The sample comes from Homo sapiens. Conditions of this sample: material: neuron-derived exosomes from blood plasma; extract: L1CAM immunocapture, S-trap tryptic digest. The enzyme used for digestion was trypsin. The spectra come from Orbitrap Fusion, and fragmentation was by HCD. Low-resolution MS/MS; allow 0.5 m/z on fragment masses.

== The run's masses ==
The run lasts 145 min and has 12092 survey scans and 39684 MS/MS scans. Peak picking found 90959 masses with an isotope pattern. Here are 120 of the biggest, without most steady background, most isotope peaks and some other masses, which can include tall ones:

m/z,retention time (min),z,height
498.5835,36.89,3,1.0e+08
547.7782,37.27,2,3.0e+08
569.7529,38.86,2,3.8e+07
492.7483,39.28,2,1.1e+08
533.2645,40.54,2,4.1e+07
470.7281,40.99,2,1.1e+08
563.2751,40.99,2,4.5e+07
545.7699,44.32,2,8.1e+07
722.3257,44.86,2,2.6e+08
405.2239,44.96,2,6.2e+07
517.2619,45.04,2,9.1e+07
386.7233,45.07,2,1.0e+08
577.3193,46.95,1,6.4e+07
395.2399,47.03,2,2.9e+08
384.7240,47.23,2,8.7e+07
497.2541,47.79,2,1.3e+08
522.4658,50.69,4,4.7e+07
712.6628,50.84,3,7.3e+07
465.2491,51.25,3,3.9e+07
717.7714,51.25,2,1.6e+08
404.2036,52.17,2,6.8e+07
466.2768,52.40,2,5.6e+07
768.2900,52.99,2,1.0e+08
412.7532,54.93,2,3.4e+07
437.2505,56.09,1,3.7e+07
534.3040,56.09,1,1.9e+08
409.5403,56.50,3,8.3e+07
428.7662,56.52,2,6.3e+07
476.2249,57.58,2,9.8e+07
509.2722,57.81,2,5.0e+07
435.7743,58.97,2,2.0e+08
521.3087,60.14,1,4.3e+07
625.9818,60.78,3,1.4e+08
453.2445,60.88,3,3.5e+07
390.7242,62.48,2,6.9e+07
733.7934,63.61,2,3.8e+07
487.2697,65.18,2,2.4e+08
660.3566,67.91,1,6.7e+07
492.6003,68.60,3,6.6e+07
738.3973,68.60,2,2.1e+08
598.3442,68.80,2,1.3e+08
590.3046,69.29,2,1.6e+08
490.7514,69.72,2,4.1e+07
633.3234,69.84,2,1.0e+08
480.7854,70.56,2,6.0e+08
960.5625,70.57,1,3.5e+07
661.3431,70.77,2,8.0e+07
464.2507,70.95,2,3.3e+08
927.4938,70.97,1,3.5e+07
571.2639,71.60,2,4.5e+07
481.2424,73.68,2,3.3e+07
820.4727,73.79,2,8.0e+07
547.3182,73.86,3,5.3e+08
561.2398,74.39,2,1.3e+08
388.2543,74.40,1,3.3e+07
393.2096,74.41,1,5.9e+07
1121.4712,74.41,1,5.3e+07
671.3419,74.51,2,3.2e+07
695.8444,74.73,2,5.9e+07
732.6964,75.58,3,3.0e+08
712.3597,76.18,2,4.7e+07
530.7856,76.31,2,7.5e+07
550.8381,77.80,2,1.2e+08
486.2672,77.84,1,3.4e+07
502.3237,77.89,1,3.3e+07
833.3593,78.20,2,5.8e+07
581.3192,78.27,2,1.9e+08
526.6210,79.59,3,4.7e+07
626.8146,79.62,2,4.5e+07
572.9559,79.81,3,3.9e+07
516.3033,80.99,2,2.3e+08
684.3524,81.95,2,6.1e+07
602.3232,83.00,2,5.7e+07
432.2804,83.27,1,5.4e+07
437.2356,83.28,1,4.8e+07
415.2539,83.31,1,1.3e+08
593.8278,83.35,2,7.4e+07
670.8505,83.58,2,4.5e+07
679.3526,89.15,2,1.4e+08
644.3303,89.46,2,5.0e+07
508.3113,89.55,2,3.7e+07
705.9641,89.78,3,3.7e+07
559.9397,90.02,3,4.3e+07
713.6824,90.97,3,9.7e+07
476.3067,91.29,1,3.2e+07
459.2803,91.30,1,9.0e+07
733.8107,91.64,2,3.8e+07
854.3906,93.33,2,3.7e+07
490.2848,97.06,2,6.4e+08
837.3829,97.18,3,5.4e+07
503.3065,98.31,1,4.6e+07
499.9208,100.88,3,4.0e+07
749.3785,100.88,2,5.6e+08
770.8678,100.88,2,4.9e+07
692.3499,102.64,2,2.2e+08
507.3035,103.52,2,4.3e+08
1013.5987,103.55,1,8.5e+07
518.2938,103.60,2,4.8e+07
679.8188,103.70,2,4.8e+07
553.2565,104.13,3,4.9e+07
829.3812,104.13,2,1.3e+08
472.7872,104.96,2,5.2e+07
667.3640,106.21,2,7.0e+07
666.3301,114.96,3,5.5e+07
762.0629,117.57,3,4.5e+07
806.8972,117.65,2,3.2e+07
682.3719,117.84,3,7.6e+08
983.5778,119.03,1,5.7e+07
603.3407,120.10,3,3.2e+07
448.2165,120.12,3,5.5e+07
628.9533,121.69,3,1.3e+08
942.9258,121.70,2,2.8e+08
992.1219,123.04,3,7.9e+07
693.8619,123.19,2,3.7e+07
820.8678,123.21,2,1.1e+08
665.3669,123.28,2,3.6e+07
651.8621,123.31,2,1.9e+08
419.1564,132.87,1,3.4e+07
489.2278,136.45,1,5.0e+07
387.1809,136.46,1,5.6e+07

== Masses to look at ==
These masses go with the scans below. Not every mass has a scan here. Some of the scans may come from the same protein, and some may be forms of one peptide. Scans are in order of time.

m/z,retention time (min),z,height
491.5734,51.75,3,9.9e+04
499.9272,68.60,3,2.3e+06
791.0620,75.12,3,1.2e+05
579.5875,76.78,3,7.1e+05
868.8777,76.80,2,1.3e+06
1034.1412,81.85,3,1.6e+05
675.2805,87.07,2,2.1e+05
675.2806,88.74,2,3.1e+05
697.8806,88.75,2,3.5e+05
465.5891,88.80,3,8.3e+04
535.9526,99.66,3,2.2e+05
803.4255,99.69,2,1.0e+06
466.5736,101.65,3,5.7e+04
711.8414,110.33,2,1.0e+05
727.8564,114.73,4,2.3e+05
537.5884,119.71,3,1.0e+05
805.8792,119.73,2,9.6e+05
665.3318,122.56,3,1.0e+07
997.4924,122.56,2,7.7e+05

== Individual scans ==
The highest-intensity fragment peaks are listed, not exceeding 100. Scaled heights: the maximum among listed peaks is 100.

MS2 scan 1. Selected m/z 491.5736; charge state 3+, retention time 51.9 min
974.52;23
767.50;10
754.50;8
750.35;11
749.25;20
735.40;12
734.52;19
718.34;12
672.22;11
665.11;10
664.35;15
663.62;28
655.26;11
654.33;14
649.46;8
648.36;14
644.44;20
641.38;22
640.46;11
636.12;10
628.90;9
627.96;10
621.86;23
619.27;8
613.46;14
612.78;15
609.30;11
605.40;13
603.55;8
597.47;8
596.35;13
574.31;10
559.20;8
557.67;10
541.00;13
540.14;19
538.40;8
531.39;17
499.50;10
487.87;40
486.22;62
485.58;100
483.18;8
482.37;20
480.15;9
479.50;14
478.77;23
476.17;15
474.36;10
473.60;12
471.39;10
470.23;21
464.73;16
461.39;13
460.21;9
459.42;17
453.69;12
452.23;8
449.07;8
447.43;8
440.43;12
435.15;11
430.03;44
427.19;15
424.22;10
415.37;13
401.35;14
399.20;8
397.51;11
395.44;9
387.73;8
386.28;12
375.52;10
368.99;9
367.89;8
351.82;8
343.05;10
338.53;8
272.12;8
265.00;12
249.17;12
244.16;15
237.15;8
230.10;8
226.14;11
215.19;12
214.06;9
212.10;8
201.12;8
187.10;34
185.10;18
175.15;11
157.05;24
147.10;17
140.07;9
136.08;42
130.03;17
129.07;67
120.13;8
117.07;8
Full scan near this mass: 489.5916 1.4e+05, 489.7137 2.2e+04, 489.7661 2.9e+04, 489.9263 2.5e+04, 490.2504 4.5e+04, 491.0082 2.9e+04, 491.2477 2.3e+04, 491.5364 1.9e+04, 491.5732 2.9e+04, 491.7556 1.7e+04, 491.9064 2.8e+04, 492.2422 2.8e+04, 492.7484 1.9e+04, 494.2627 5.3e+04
Annotation: [(147.10, "y1 +K"), (244.16, "y2 +P"), (187.10, "y3 2+ +E"), (648.36, "y5 +C[Carbamidomethyl]D"), (749.25, "y6 +T"), (487.87, "y8 2+ +PQ"), (157.05, "b2 +GV"), (596.35, "b6"), (226.14, "y2-H2O"), (470.23, "y4-H2O"), (129.07, "a2 or y1-H2O"), (485.58, "precursor-H2O 3+"), (750.35, "y6 iso1")]
Likeliest peptide: GVQTLPQTC[Carbamidomethyl]DEPK
Estimated confidence: almost certain
Could also be: none found

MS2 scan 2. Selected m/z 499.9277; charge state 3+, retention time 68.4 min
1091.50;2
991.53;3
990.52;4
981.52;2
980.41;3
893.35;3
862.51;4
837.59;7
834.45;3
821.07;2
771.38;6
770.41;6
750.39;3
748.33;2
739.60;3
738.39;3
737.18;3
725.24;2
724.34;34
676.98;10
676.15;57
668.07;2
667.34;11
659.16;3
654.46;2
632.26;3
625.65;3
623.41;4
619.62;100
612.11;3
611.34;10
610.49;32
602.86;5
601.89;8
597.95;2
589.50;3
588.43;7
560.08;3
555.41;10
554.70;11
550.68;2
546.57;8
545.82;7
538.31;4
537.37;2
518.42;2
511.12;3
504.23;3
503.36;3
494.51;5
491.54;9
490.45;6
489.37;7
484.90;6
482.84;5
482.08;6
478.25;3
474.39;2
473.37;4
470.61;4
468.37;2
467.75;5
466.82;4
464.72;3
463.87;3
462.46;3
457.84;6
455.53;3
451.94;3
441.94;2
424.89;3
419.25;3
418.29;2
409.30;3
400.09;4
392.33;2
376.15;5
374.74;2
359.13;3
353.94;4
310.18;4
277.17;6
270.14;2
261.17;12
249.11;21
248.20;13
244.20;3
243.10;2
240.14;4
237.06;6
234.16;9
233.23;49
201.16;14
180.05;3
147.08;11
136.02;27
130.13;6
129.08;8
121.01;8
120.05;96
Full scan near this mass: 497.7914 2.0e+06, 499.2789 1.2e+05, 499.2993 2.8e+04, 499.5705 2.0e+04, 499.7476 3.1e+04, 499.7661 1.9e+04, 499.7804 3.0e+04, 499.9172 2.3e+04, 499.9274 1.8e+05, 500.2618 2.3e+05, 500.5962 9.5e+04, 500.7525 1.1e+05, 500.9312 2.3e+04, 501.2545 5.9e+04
Annotation: [(147.08, "y1 +K"), (491.54, "y4 +TRS"), (588.43, "y5 +P"), (619.62, "b5"), (554.70, "b10 2+"), (676.15, "b12 2+ +RS"), (667.34, "b12-H2O 2+"), (589.50, "y5 iso1")]
Likeliest peptide: KEHHSPHGPTRSK
Estimated confidence: more likely than not
Could also be: none found

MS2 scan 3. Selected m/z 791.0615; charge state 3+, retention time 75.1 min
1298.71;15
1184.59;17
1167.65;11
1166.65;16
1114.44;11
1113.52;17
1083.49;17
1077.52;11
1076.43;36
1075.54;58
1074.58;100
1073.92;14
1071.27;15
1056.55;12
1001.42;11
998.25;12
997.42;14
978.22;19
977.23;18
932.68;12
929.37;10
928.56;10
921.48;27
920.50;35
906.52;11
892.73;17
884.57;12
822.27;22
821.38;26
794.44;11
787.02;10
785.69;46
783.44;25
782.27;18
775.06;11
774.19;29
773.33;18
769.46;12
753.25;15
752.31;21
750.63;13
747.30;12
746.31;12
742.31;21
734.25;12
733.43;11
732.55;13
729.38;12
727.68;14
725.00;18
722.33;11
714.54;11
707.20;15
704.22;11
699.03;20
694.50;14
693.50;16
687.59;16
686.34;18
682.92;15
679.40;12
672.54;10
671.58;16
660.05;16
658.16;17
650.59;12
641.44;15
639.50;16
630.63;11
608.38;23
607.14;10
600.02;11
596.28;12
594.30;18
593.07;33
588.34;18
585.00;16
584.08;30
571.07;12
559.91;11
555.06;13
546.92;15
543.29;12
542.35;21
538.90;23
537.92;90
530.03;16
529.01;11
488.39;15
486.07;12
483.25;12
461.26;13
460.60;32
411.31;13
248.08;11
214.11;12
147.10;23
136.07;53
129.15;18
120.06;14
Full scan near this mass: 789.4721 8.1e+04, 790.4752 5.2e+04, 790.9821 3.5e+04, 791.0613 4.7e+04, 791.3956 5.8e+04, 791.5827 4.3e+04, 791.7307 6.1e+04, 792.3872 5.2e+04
Annotation: [(147.10, "y1 +K"), (248.08, "y2 +T"), (1074.58, "y9"), (537.92, "y9 2+"), (214.11, "b2 +[Formyl]-GQ"), (596.28, "b5 +PRE"), (821.38, "b7 +PQ"), (411.31, "b7 2+"), (920.50, "b8 +V"), (460.60, "b8 2+"), (1083.49, "b9 +Y"), (542.35, "b9 2+"), (1184.59, "b10 +T"), (593.07, "b10 2+"), (746.31, "b13 2+ +LPP"), (932.68, "b16 2+ +SRE"), (1056.55, "y9-H2O"), (136.07, "immonium Y"), (1075.54, "y9 iso1")]
Likeliest peptide: [Formyl]-GQPREPQVYTLPPSREEMTK
Estimated confidence: more likely than not
Could also be: none found

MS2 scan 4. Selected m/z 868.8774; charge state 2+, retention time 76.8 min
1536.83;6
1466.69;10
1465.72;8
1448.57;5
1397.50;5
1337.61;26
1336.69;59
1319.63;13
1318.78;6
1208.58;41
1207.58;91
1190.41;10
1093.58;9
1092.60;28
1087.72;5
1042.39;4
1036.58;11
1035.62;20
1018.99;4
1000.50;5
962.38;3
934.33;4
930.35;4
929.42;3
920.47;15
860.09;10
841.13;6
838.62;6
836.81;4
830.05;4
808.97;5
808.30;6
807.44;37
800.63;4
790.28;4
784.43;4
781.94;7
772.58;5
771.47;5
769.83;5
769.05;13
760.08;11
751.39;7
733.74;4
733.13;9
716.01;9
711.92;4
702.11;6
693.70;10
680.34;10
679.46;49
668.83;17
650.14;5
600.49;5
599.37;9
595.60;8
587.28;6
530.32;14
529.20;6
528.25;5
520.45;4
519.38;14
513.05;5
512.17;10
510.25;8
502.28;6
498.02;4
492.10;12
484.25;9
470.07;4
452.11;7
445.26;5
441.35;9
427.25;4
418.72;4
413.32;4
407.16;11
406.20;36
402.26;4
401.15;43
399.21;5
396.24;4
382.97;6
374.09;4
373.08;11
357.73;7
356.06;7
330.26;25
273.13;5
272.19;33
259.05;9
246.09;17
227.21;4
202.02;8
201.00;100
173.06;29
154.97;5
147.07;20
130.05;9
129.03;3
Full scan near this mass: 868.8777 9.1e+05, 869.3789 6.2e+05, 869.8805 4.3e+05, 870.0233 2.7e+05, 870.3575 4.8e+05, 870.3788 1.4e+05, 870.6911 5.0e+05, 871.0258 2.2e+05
Annotation: [(147.07, "y1 +K"), (246.09, "y2 +V"), (406.20, "y3 +C[Carbamidomethyl]"), (519.38, "y4 +L"), (679.46, "y5 +C[Carbamidomethyl]"), (807.44, "y6 +Q"), (920.47, "y7 +L"), (1035.62, "y8 +D"), (1092.60, "y9 +G"), (1207.58, "y10 +D"), (1336.69, "y11 +E"), (668.83, "y11 2+"), (1465.72, "y12 +E"), (1536.83, "y13 +A"), (769.05, "y13 2+"), (201.00, "b2 +AE"), (272.19, "b3 +A"), (401.15, "b4 +E"), (530.32, "b5 +E"), (702.11, "b7 +DG"), (930.35, "b9 +DL"), (130.05, "y1-NH3"), (1318.78, "y11-H2O"), (1319.63, "y11-NH3"), (1448.57, "y12-NH3"), (760.08, "y13-H2O 2+"), (512.17, "b5-H2O"), (173.06, "a2"), (373.08, "a4"), (860.09, "precursor-H2O 2+"), (402.26, "b4 iso1"), (407.16, "y3 iso1"), (520.45, "y4 iso1"), (680.34, "y5 iso1"), (808.30, "y6 iso1"), (1036.58, "y8 iso1"), (1093.58, "y9 iso1"), (1208.58, "y10 iso1"), (1337.61, "y11 iso1")]
Likeliest peptide: AEAEEDGDLQC[Carbamidomethyl]LC[Carbamidomethyl]VK
Estimated confidence: almost certain
Could also be: none found

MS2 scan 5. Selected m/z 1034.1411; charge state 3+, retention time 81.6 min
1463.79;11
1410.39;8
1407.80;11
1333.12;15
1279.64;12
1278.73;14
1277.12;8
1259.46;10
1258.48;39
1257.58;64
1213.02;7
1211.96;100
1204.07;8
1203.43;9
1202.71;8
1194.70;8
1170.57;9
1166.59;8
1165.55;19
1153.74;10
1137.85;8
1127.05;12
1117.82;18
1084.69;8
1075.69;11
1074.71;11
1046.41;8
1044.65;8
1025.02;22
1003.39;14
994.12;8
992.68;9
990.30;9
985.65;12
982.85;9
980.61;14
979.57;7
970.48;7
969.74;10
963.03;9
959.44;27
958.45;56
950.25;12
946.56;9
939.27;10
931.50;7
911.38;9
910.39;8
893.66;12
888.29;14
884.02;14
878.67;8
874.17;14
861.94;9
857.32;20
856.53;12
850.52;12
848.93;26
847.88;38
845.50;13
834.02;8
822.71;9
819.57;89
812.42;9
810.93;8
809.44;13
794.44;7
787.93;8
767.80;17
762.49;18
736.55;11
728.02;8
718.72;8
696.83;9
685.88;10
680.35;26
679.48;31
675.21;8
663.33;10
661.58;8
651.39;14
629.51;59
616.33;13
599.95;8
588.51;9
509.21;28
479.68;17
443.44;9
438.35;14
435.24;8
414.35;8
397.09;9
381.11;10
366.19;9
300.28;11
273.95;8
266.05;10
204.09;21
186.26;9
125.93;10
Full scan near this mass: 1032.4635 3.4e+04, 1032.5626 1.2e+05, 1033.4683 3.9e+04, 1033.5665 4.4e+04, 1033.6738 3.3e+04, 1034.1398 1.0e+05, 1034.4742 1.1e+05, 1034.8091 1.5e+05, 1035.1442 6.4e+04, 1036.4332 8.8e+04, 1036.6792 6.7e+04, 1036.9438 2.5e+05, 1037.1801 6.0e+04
Annotation: [(845.50, "y9"), (958.45, "y10 +P[Oxidation]"), (1257.58, "y13 +P[Oxidation]GE"), (629.51, "y13 2+"), (819.57, "y17 2+"), (847.88, "y18 2+ +G"), (985.65, "y20 2+ +FQ"), (1211.96, "y25 2+"), (438.35, "b5"), (679.48, "b8 +P[Oxidation]GA"), (946.56, "b11 +P[Oxidation]GP"), (1074.71, "b12 +Q"), (1278.73, "b14 +GF"), (1463.79, "b16 or b32 2+"), (959.44, "y10 iso1"), (1258.48, "y13 iso1"), (1279.64, "b14 iso1")]
Likeliest peptide: GLP[Oxidation]GPP[Oxidation]GAP[Oxidation]GPQGFQGPPGEP[Oxidation]GEP[Oxidation]GASGPMGP[Oxidation]R
Estimated confidence: about even
Could also be: none found

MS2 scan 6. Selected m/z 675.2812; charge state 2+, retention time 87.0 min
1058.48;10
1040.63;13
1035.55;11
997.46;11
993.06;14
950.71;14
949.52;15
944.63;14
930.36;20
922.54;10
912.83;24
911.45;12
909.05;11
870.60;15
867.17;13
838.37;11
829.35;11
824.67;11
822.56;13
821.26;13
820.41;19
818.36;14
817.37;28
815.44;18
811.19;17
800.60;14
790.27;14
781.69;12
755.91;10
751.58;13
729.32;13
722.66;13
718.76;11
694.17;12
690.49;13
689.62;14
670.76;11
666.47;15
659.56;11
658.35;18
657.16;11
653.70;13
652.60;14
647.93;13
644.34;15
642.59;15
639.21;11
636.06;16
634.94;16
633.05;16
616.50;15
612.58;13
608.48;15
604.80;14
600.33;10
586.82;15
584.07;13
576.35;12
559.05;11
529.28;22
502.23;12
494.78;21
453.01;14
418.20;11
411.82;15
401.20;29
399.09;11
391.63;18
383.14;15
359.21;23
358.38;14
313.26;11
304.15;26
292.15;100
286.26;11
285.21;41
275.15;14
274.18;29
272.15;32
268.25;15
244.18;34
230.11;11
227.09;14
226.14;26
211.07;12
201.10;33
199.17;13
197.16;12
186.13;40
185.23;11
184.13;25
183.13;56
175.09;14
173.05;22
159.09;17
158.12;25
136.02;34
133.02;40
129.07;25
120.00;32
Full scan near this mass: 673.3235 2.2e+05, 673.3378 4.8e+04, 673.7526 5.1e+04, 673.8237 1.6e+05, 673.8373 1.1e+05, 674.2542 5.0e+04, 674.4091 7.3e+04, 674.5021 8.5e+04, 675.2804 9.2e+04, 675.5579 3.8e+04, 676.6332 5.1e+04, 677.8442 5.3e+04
Relative to scan 4, the neutral mass is about 387.19 Da lighter. Recurring here: scan 4's b2, b3, b4 and b9. Shifted by that mass: that scan's y5 to 292.15 (y2 here), y10 to 820.41 (y7 here), y11 to 949.52 (y8 here).
Annotation: [(292.15, "y2 +C[Carbamidomethyl]L"), (820.41, "y7"), (949.52, "y8 +E"), (201.10, "b2 +AE"), (272.15, "b3 +A"), (401.20, "b4 +E"), (817.37, "b8"), (930.36, "b9 +L"), (1058.48, "b10 +Q"), (274.18, "y2-H2O"), (183.13, "b2-H2O"), (383.14, "b4-H2O"), (173.05, "a2"), (244.18, "a3"), (502.23, "a5"), (666.47, "precursor-H2O 2+"), (818.36, "b8 iso1"), (821.26, "y7 iso1")]
Likeliest peptide: AEAEEDGDLQC[Carbamidomethyl]L
Estimated confidence: almost certain
Could also be: none found

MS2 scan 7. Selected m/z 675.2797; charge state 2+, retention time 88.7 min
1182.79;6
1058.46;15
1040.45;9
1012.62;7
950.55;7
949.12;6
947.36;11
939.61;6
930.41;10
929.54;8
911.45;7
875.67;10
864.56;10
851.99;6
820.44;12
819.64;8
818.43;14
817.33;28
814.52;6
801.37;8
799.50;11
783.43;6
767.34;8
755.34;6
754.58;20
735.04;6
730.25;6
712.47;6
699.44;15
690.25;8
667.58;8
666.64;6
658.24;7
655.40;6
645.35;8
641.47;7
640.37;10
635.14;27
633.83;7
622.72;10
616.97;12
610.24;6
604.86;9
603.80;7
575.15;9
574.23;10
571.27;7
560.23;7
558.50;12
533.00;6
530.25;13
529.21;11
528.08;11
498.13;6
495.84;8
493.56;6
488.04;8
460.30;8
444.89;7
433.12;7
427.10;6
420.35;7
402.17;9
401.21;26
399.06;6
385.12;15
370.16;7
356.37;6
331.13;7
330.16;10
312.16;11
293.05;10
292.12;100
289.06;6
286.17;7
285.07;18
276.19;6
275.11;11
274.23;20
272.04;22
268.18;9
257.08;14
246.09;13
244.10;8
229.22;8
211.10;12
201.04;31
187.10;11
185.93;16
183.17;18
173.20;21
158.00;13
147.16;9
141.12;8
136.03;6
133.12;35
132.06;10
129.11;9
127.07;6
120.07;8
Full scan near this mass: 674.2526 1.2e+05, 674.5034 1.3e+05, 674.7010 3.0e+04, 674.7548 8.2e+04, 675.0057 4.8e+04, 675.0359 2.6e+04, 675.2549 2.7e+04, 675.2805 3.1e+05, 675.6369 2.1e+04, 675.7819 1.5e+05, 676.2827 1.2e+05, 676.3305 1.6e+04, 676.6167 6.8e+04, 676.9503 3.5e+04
Same precursor as scan 6, but 2 min later. Shared peaks include scan 6's b2, b3, b4, b8, b9, b10, y2 and y7.
Annotation: [(132.06, "y1 +L"), (292.12, "y2 +C[Carbamidomethyl]"), (420.35, "y3 +Q"), (820.44, "y7"), (201.04, "b2 +AE"), (272.04, "b3 +A"), (401.21, "b4 +E"), (530.25, "b5 +E"), (645.35, "b6 +D"), (817.33, "b8 +GD"), (930.41, "b9 +L"), (1058.46, "b10 +Q"), (274.23, "y2-H2O"), (183.17, "b2-H2O"), (1040.45, "b10-H2O"), (173.20, "a2"), (244.10, "a3"), (818.43, "b8 iso1")]
Likeliest peptide: AEAEEDGDLQC[Carbamidomethyl]L
Estimated confidence: almost certain
Could also be: none found

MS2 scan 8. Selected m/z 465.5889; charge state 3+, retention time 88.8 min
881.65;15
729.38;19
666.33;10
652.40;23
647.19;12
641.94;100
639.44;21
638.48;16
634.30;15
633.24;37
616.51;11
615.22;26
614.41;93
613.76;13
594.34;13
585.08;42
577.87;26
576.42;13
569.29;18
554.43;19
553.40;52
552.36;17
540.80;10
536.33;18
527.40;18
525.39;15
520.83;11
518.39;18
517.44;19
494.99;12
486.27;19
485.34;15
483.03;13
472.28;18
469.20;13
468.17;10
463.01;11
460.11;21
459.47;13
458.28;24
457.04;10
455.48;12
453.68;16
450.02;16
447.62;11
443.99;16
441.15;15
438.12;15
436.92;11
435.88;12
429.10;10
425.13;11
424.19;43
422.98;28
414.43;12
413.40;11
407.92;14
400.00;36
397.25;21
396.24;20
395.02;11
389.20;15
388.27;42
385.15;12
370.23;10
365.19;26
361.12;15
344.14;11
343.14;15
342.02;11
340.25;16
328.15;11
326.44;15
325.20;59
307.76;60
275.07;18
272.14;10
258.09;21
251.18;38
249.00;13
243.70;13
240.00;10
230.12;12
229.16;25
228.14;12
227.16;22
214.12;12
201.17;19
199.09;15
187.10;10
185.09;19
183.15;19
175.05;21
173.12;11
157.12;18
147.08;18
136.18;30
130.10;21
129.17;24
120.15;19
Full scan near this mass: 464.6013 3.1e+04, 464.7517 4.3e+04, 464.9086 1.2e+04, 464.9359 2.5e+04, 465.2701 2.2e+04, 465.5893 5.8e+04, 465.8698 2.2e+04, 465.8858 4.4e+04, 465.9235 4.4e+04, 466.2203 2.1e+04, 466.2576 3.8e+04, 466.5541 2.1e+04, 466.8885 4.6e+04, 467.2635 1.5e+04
Annotation: [(147.08, "y1 +K"), (275.07, "y2 +Q"), (388.27, "y3 +I"), (517.44, "y4 +E"), (614.41, "y5 +P"), (307.76, "y5 2+"), (729.38, "y6 +D"), (365.19, "y6 2+"), (486.27, "y8 2+ +EI"), (325.20, "b3 +PLN"), (424.19, "b4 +V"), (553.40, "b5 +E"), (666.33, "b6 +I"), (183.15, "a2"), (389.20, "y3 iso1"), (425.13, "b4 iso1"), (554.43, "b5 iso1"), (615.22, "y5 iso1")]
Likeliest peptide: PLNVEIDPEIQK
Estimated confidence: highly likely
Could also be: none found

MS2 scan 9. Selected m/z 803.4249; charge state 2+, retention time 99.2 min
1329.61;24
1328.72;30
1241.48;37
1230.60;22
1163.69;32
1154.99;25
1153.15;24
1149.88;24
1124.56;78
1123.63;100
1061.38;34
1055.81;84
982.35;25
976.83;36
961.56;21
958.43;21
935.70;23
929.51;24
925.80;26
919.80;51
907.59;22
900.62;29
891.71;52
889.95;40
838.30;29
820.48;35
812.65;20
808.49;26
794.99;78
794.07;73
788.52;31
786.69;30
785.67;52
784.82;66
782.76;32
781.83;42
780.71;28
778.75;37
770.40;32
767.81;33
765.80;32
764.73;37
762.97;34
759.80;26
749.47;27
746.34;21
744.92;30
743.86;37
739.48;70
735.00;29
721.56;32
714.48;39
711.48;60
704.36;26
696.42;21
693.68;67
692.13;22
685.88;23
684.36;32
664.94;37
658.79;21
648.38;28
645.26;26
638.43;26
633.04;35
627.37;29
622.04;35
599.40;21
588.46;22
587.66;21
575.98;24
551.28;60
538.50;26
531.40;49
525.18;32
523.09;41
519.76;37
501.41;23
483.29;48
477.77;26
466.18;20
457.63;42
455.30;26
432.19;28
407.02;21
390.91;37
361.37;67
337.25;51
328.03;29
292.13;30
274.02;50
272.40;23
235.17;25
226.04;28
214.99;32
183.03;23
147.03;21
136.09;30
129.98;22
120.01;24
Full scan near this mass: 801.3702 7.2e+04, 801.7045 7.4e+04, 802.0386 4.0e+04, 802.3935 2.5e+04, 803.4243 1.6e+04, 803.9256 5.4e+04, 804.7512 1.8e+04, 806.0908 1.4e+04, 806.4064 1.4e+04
Annotation: none made
Likeliest peptide: unknown

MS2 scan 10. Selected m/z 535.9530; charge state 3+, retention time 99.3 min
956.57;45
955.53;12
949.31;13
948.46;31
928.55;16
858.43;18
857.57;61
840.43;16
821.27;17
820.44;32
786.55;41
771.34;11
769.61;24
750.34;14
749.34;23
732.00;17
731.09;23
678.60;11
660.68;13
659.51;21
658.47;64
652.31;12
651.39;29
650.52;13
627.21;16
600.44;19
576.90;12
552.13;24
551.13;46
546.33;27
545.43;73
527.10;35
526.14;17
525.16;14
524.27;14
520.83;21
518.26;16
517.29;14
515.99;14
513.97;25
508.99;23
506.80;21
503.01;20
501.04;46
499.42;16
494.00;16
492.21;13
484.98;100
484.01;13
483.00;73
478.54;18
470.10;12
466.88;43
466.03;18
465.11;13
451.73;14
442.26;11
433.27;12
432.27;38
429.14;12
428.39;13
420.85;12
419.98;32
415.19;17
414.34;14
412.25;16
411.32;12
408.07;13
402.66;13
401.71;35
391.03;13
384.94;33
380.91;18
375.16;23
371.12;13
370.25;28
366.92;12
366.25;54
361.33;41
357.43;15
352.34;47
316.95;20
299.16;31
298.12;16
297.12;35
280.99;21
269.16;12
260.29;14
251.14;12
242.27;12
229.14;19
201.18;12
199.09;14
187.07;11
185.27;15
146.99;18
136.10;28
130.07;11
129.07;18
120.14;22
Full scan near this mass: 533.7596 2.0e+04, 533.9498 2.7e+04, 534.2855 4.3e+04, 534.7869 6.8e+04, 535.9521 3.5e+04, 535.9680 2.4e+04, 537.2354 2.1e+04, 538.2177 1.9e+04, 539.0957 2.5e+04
Annotation: [(260.29, "y2 +LK"), (361.33, "y3 +T"), (432.27, "y4 +A"), (545.43, "y5 +I"), (658.47, "y6 +L"), (786.55, "y7 +Q"), (857.57, "y8 +A"), (551.13, "b5"), (749.34, "b7 +PT"), (375.16, "b7 2+"), (820.44, "b8 +A"), (948.46, "b9 +Q"), (414.34, "y4-H2O"), (401.71, "b8-H2O 2+"), (433.27, "y4 iso1"), (546.33, "y5 iso1"), (659.51, "y6 iso1"), (750.34, "b7 iso1"), (821.27, "b8 iso1"), (858.43, "y8 iso1"), (949.31, "b9 iso1")]
Likeliest peptide: [Formyl]-AGPHC[Carbamidomethyl]PTAQLIATLK
Estimated confidence: more likely than not
Could also be: none found

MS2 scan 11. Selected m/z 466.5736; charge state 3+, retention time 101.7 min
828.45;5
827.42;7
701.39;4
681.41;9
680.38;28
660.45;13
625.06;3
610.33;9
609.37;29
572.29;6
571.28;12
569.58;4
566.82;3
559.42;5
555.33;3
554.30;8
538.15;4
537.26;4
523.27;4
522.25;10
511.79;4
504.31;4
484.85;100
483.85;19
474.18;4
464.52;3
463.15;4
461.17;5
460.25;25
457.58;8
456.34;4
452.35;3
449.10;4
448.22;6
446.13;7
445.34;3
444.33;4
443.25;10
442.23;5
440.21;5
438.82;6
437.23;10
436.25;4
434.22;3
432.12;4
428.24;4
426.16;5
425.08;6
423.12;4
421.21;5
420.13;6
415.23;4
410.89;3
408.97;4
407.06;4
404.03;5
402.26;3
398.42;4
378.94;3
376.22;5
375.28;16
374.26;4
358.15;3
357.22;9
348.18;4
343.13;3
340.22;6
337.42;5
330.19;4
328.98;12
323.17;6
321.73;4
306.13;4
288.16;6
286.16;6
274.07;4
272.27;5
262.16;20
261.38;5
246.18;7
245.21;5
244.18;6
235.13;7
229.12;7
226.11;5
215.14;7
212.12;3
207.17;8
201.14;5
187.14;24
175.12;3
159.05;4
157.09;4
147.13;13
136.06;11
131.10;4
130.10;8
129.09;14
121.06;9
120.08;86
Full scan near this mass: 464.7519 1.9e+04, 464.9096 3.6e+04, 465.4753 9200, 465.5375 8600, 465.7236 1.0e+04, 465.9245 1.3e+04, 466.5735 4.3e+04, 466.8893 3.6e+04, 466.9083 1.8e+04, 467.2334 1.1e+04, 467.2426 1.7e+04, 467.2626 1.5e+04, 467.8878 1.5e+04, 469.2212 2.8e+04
Annotation: [(147.13, "y1 +K"), (262.16, "y2 +D"), (375.28, "y3 +I"), (522.25, "y4 +F"), (609.37, "y5 +S"), (680.38, "y6 +A"), (827.42, "y7 +F"), (215.14, "b2 +TL"), (443.25, "b4 +NN"), (571.28, "b5 +Q"), (129.09, "y1-H2O"), (244.18, "y2-H2O"), (357.22, "y3-H2O"), (187.14, "a2"), (120.08, "immonium F"), (376.22, "y3 iso1"), (444.33, "b4 iso1"), (523.27, "y4 iso1"), (572.29, "b5 iso1"), (610.33, "y5 iso1"), (681.41, "y6 iso1"), (828.45, "y7 iso1")]
Likeliest peptide: TLNNQFASFIDK
Estimated confidence: almost certain
Could also be: none found

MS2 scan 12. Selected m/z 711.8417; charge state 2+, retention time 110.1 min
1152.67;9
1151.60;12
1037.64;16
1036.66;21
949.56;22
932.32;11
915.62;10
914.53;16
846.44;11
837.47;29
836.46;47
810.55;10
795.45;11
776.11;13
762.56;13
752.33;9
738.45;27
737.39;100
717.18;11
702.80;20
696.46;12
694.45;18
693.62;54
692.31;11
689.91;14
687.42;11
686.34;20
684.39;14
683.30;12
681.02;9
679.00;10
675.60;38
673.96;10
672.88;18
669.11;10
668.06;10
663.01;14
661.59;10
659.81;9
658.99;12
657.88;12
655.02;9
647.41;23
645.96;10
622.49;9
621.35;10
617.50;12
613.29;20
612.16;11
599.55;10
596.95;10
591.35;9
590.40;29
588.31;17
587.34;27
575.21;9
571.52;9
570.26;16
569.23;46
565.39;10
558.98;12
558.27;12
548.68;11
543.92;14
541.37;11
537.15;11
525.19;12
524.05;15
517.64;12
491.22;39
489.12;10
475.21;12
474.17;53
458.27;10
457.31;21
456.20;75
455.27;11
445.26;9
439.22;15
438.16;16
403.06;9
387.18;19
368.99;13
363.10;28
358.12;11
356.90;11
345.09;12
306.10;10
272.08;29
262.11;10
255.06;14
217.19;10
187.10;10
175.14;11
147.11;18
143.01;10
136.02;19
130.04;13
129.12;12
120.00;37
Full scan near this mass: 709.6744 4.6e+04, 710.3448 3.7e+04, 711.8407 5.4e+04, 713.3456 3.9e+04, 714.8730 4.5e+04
Annotation: [(147.11, "y1 +K"), (262.11, "y2 +D"), (363.10, "y3 +T"), (491.22, "y4 +Q"), (590.40, "y5 +V"), (737.39, "y6 +F"), (836.46, "y7 +V"), (949.56, "y8 +L"), (1036.66, "y9 +S"), (1151.60, "y10 +D"), (143.01, "b1 +[Formyl]-N"), (272.08, "b2 +E"), (387.18, "b3 +D"), (474.17, "b4 +S"), (587.34, "b5 +L"), (686.34, "b6 +V"), (129.12, "y1-H2O"), (255.06, "b2-NH3"), (456.20, "b4-H2O"), (569.23, "b5-H2O"), (702.80, "precursor-H2O 2+"), (120.00, "immonium F"), (457.31, "b4-H2O iso1"), (475.21, "b4 iso1"), (591.35, "y5 iso1"), (687.42, "b6 iso1"), (738.45, "y6 iso1"), (837.47, "y7 iso1"), (1037.64, "y9 iso1"), (1152.67, "y10 iso1")]
Likeliest peptide: [Formyl]-NEDSLVFVQTDK
Estimated confidence: highly likely
Could also be: none found

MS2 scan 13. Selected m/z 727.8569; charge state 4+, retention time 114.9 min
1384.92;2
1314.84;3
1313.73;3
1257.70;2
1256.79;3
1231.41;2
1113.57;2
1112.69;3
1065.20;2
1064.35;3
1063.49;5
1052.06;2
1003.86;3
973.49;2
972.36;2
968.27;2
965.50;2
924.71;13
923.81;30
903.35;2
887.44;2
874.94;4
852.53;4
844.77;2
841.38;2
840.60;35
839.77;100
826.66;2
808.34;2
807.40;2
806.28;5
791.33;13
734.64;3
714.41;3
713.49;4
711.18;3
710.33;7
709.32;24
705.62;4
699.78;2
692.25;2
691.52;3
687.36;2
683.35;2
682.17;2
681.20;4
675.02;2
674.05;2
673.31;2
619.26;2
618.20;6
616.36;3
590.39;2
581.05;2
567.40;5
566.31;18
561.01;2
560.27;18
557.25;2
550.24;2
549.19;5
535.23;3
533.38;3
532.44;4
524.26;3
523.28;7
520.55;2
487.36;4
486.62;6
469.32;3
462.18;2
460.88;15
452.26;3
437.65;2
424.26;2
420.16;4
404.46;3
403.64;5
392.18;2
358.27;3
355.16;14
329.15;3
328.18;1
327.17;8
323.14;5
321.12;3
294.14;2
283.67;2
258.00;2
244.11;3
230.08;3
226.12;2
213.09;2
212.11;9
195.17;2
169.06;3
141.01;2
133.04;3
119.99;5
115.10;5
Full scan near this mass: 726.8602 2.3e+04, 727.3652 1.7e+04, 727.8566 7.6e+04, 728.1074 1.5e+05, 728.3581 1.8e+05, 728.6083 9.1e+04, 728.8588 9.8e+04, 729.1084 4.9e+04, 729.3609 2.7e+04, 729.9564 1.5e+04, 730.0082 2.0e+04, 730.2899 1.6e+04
Annotation: [(244.11, "y2 +PK"), (469.32, "y4 +PK"), (566.31, "y5 +P"), (713.49, "y6 +F"), (973.49, "y8 +FL"), (1256.79, "y11 +PSV"), (1313.73, "y12 +G"), (791.33, "y15 2+ +PVA"), (839.77, "y16 2+ +P"), (560.27, "y16 3+"), (923.81, "y18 2+ +PA"), (1003.86, "y19 2+ +C[Carbamidomethyl]"), (1052.06, "y20 2+ +P"), (321.12, "b2 +C[Carbamidomethyl]C[Carbamidomethyl]"), (420.16, "b3 +V"), (549.19, "b4 +E"), (709.32, "b5 +C[Carbamidomethyl]"), (806.28, "b6 +P"), (903.35, "b7 +P"), (1063.49, "b8 +C[Carbamidomethyl]"), (133.04, "a1"), (355.16, "y3-NH3 or b5 2+"), (119.99, "immonium F"), (550.24, "b4 iso1"), (567.40, "y5 iso1"), (710.33, "b5 iso1"), (714.41, "y6 iso1"), (807.40, "b6 iso1"), (1064.35, "b8 iso1"), (1257.70, "y11 iso1"), (1314.84, "y12 iso1")]
Likeliest peptide: C[Carbamidomethyl]C[Carbamidomethyl]VEC[Carbamidomethyl]PPC[Carbamidomethyl]PAPPVAGPSVFLFPPKPK
Estimated confidence: almost certain
Could also be: none found

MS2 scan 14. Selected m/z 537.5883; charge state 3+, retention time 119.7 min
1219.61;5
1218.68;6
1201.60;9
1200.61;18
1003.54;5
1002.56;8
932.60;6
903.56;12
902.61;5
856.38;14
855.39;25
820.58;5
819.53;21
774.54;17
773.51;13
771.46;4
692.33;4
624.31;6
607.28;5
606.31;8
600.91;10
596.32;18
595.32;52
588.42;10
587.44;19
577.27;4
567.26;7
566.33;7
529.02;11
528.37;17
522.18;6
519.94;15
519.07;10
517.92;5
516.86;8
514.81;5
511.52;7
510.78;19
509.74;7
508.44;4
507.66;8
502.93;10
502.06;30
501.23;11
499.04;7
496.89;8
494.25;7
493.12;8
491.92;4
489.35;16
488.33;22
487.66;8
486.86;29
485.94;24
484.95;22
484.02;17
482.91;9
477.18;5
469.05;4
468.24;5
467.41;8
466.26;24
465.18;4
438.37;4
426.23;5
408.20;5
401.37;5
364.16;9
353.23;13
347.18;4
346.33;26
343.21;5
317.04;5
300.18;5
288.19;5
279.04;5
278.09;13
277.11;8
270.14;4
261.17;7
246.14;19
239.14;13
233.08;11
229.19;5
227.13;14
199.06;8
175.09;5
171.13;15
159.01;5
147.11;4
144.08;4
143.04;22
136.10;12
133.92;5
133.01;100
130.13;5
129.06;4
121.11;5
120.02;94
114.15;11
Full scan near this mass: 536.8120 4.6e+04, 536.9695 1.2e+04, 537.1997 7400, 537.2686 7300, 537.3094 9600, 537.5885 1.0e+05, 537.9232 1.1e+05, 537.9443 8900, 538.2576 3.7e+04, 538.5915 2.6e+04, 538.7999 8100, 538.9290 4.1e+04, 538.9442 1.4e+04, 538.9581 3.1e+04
Annotation: [(133.01, "y1 +N"), (246.14, "y2 +I"), (239.14, "b2 +TH"), (353.23, "b3 +N"), (466.26, "b4 +L"), (595.32, "b5 +E"), (692.33, "b6 +P"), (855.39, "b7 +Y"), (1002.56, "b8 +F"), (502.06, "b8 2+"), (566.33, "b9 2+ +E"), (1218.68, "b10 +S"), (577.27, "b5-H2O"), (600.91, "b10-H2O 2+"), (567.26, "a5"), (120.02, "immonium F"), (136.10, "immonium Y"), (467.41, "b4 iso1"), (596.32, "b5 iso1"), (856.38, "b7 iso1"), (1003.54, "b8 iso1"), (1219.61, "b10 iso1")]
Likeliest peptide: THNLEPYFESFIN
Estimated confidence: almost certain
Could also be: none found

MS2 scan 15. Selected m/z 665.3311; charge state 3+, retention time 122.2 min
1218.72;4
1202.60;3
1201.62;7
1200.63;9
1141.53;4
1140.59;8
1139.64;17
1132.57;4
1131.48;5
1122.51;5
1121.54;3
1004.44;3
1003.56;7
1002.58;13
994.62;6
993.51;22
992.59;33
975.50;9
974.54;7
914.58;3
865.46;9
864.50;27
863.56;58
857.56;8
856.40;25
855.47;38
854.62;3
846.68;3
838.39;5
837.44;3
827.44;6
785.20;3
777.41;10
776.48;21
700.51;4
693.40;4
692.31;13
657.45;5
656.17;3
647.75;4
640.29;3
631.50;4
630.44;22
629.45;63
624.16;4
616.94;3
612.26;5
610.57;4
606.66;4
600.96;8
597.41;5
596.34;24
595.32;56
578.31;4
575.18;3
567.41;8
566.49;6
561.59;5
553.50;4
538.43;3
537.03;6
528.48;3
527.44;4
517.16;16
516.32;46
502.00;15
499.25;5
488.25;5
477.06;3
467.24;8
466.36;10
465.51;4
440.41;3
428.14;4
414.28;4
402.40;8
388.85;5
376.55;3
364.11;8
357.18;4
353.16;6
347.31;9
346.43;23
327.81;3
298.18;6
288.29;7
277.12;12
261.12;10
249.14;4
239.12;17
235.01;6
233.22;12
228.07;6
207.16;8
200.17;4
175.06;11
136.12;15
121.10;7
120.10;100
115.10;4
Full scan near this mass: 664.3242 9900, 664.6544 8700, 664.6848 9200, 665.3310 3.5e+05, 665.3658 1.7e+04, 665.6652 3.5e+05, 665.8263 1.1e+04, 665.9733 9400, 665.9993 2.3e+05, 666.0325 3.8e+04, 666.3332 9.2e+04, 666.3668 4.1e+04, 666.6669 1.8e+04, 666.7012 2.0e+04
Relative to scan 14, the neutral mass is about 383.23 Da heavier. Shared peaks include scan 14's b4, b5, b6, b7, b8, b8 2+, b9 2+ and b10. Moved by the same mass: scan 14's y1 to 516.32 (y4 here), y2 to 629.45 (y5 here).
Annotation: [(175.06, "y1 +R"), (288.29, "y2 +L"), (402.40, "y3 +N"), (516.32, "y4 +N"), (629.45, "y5 +I"), (776.48, "y6 +F"), (863.56, "y7 +S"), (992.59, "y8 +E"), (1139.64, "y9 +F"), (700.51, "y11 2+ +PY"), (239.12, "b2 +TH"), (353.16, "b3 +N"), (466.36, "b4 +L"), (595.32, "b5 +E"), (692.31, "b6 +P"), (855.47, "b7 +Y"), (1002.58, "b8 +F"), (502.00, "b8 2+"), (1131.48, "b9 +E"), (566.49, "b9 2+"), (1218.72, "b10 +S"), (975.50, "y8-NH3"), (578.31, "b5-NH3"), (837.44, "b7-H2O"), (838.39, "b7-NH3"), (1200.63, "b10-H2O"), (600.96, "b10-H2O 2+"), (567.41, "a5"), (120.10, "immonium F"), (136.12, "immonium Y"), (517.16, "y4 iso1"), (596.34, "b5 iso1"), (630.44, "y5 iso1"), (693.40, "b6 iso1"), (777.41, "y6 iso1"), (856.40, "b7 iso1"), (864.50, "y7 iso1"), (993.51, "y8 iso1"), (1003.56, "b8 iso1"), (1132.57, "b9 iso1"), (1140.59, "y9 iso1"), (1201.62, "b10-H2O iso1")]
Likeliest peptide: THNLEPYFESFINNLR
Estimated confidence: almost certain
Could also be: none found

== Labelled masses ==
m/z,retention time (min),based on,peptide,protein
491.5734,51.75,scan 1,GVQTLPQTC[Carbamidomethyl]DEPK,A2M
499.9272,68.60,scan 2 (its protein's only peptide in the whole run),KEHHSPHGPTRSK (uncertain),"RTN4RL1, if the peptide is right (rests on one peptide)"
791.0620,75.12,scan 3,[Formyl]-GQPREPQVYTLPPSREEMTK (uncertain),"IGHG2 (or a close relative), if the peptide is right"
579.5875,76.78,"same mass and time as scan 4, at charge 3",AEAEEDGDLQC[Carbamidomethyl]LC[Carbamidomethyl]VK,PF4 (or a close relative)
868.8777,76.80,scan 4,AEAEEDGDLQC[Carbamidomethyl]LC[Carbamidomethyl]VK,PF4 (or a close relative)
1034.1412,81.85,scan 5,GLP[Oxidation]GPP[Oxidation]GAP[Oxidation]GPQGFQGPPGEP[Oxidation]GEP[Oxidation]GASGPMGP[Oxidation]R (only a guess),"COL1A1, if the peptide is right"
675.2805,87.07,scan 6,AEAEEDGDLQC[Carbamidomethyl]L,PF4 (or a close relative)
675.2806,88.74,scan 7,AEAEEDGDLQC[Carbamidomethyl]L,PF4 (or a close relative)
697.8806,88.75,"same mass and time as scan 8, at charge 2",PLNVEIDPEIQK,"KRT1 (or a close relative), a contaminant"
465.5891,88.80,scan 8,PLNVEIDPEIQK,"KRT1 (or a close relative), a contaminant"
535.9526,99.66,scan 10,[Formyl]-AGPHC[Carbamidomethyl]PTAQLIATLK (uncertain),"PF4 (or a close relative), if the peptide is right"
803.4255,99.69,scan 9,unlabelled,-
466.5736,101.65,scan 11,TLNNQFASFIDK,"KRT78 (or a close relative), a contaminant"
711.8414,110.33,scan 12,[Formyl]-NEDSLVFVQTDK,A2M
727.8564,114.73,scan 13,C[Carbamidomethyl]C[Carbamidomethyl]VEC[Carbamidomethyl]PPC[Carbamidomethyl]PAPPVAGPSVFLFPPKPK,IGHG2
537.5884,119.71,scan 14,THNLEPYFESFIN,"KRT1 (or a close relative), a contaminant"
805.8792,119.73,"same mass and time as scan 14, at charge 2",THNLEPYFESFIN,"KRT1 (or a close relative), a contaminant"
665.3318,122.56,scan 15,THNLEPYFESFINNLR,"KRT1 (or a close relative), a contaminant"
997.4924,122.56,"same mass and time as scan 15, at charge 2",THNLEPYFESFINNLR,"KRT1 (or a close relative), a contaminant"

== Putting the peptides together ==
- Scans 1 and 12: 2 peptides of Alpha-2-macroglobulin (A2M, P01023). These scans cover residues 124-135 and 1344-1356 of its 1474 residues.
- Scans 4, 6 and 7: 2 peptides of Platelet factor 4 (PF4, P02776). These scans cover residues 31-45 of its 101 residues. Each could also come from a close relative. Scan 10 may belong here too.
- Scans 8, 14 and 15: 3 peptides of Keratin, type II cytoskeletal 1 (KRT1, P04264), a common contaminant. These scans cover residues 164-175 and 224-239 of its 644 residues. 1 of the peptides could also come from a close relative.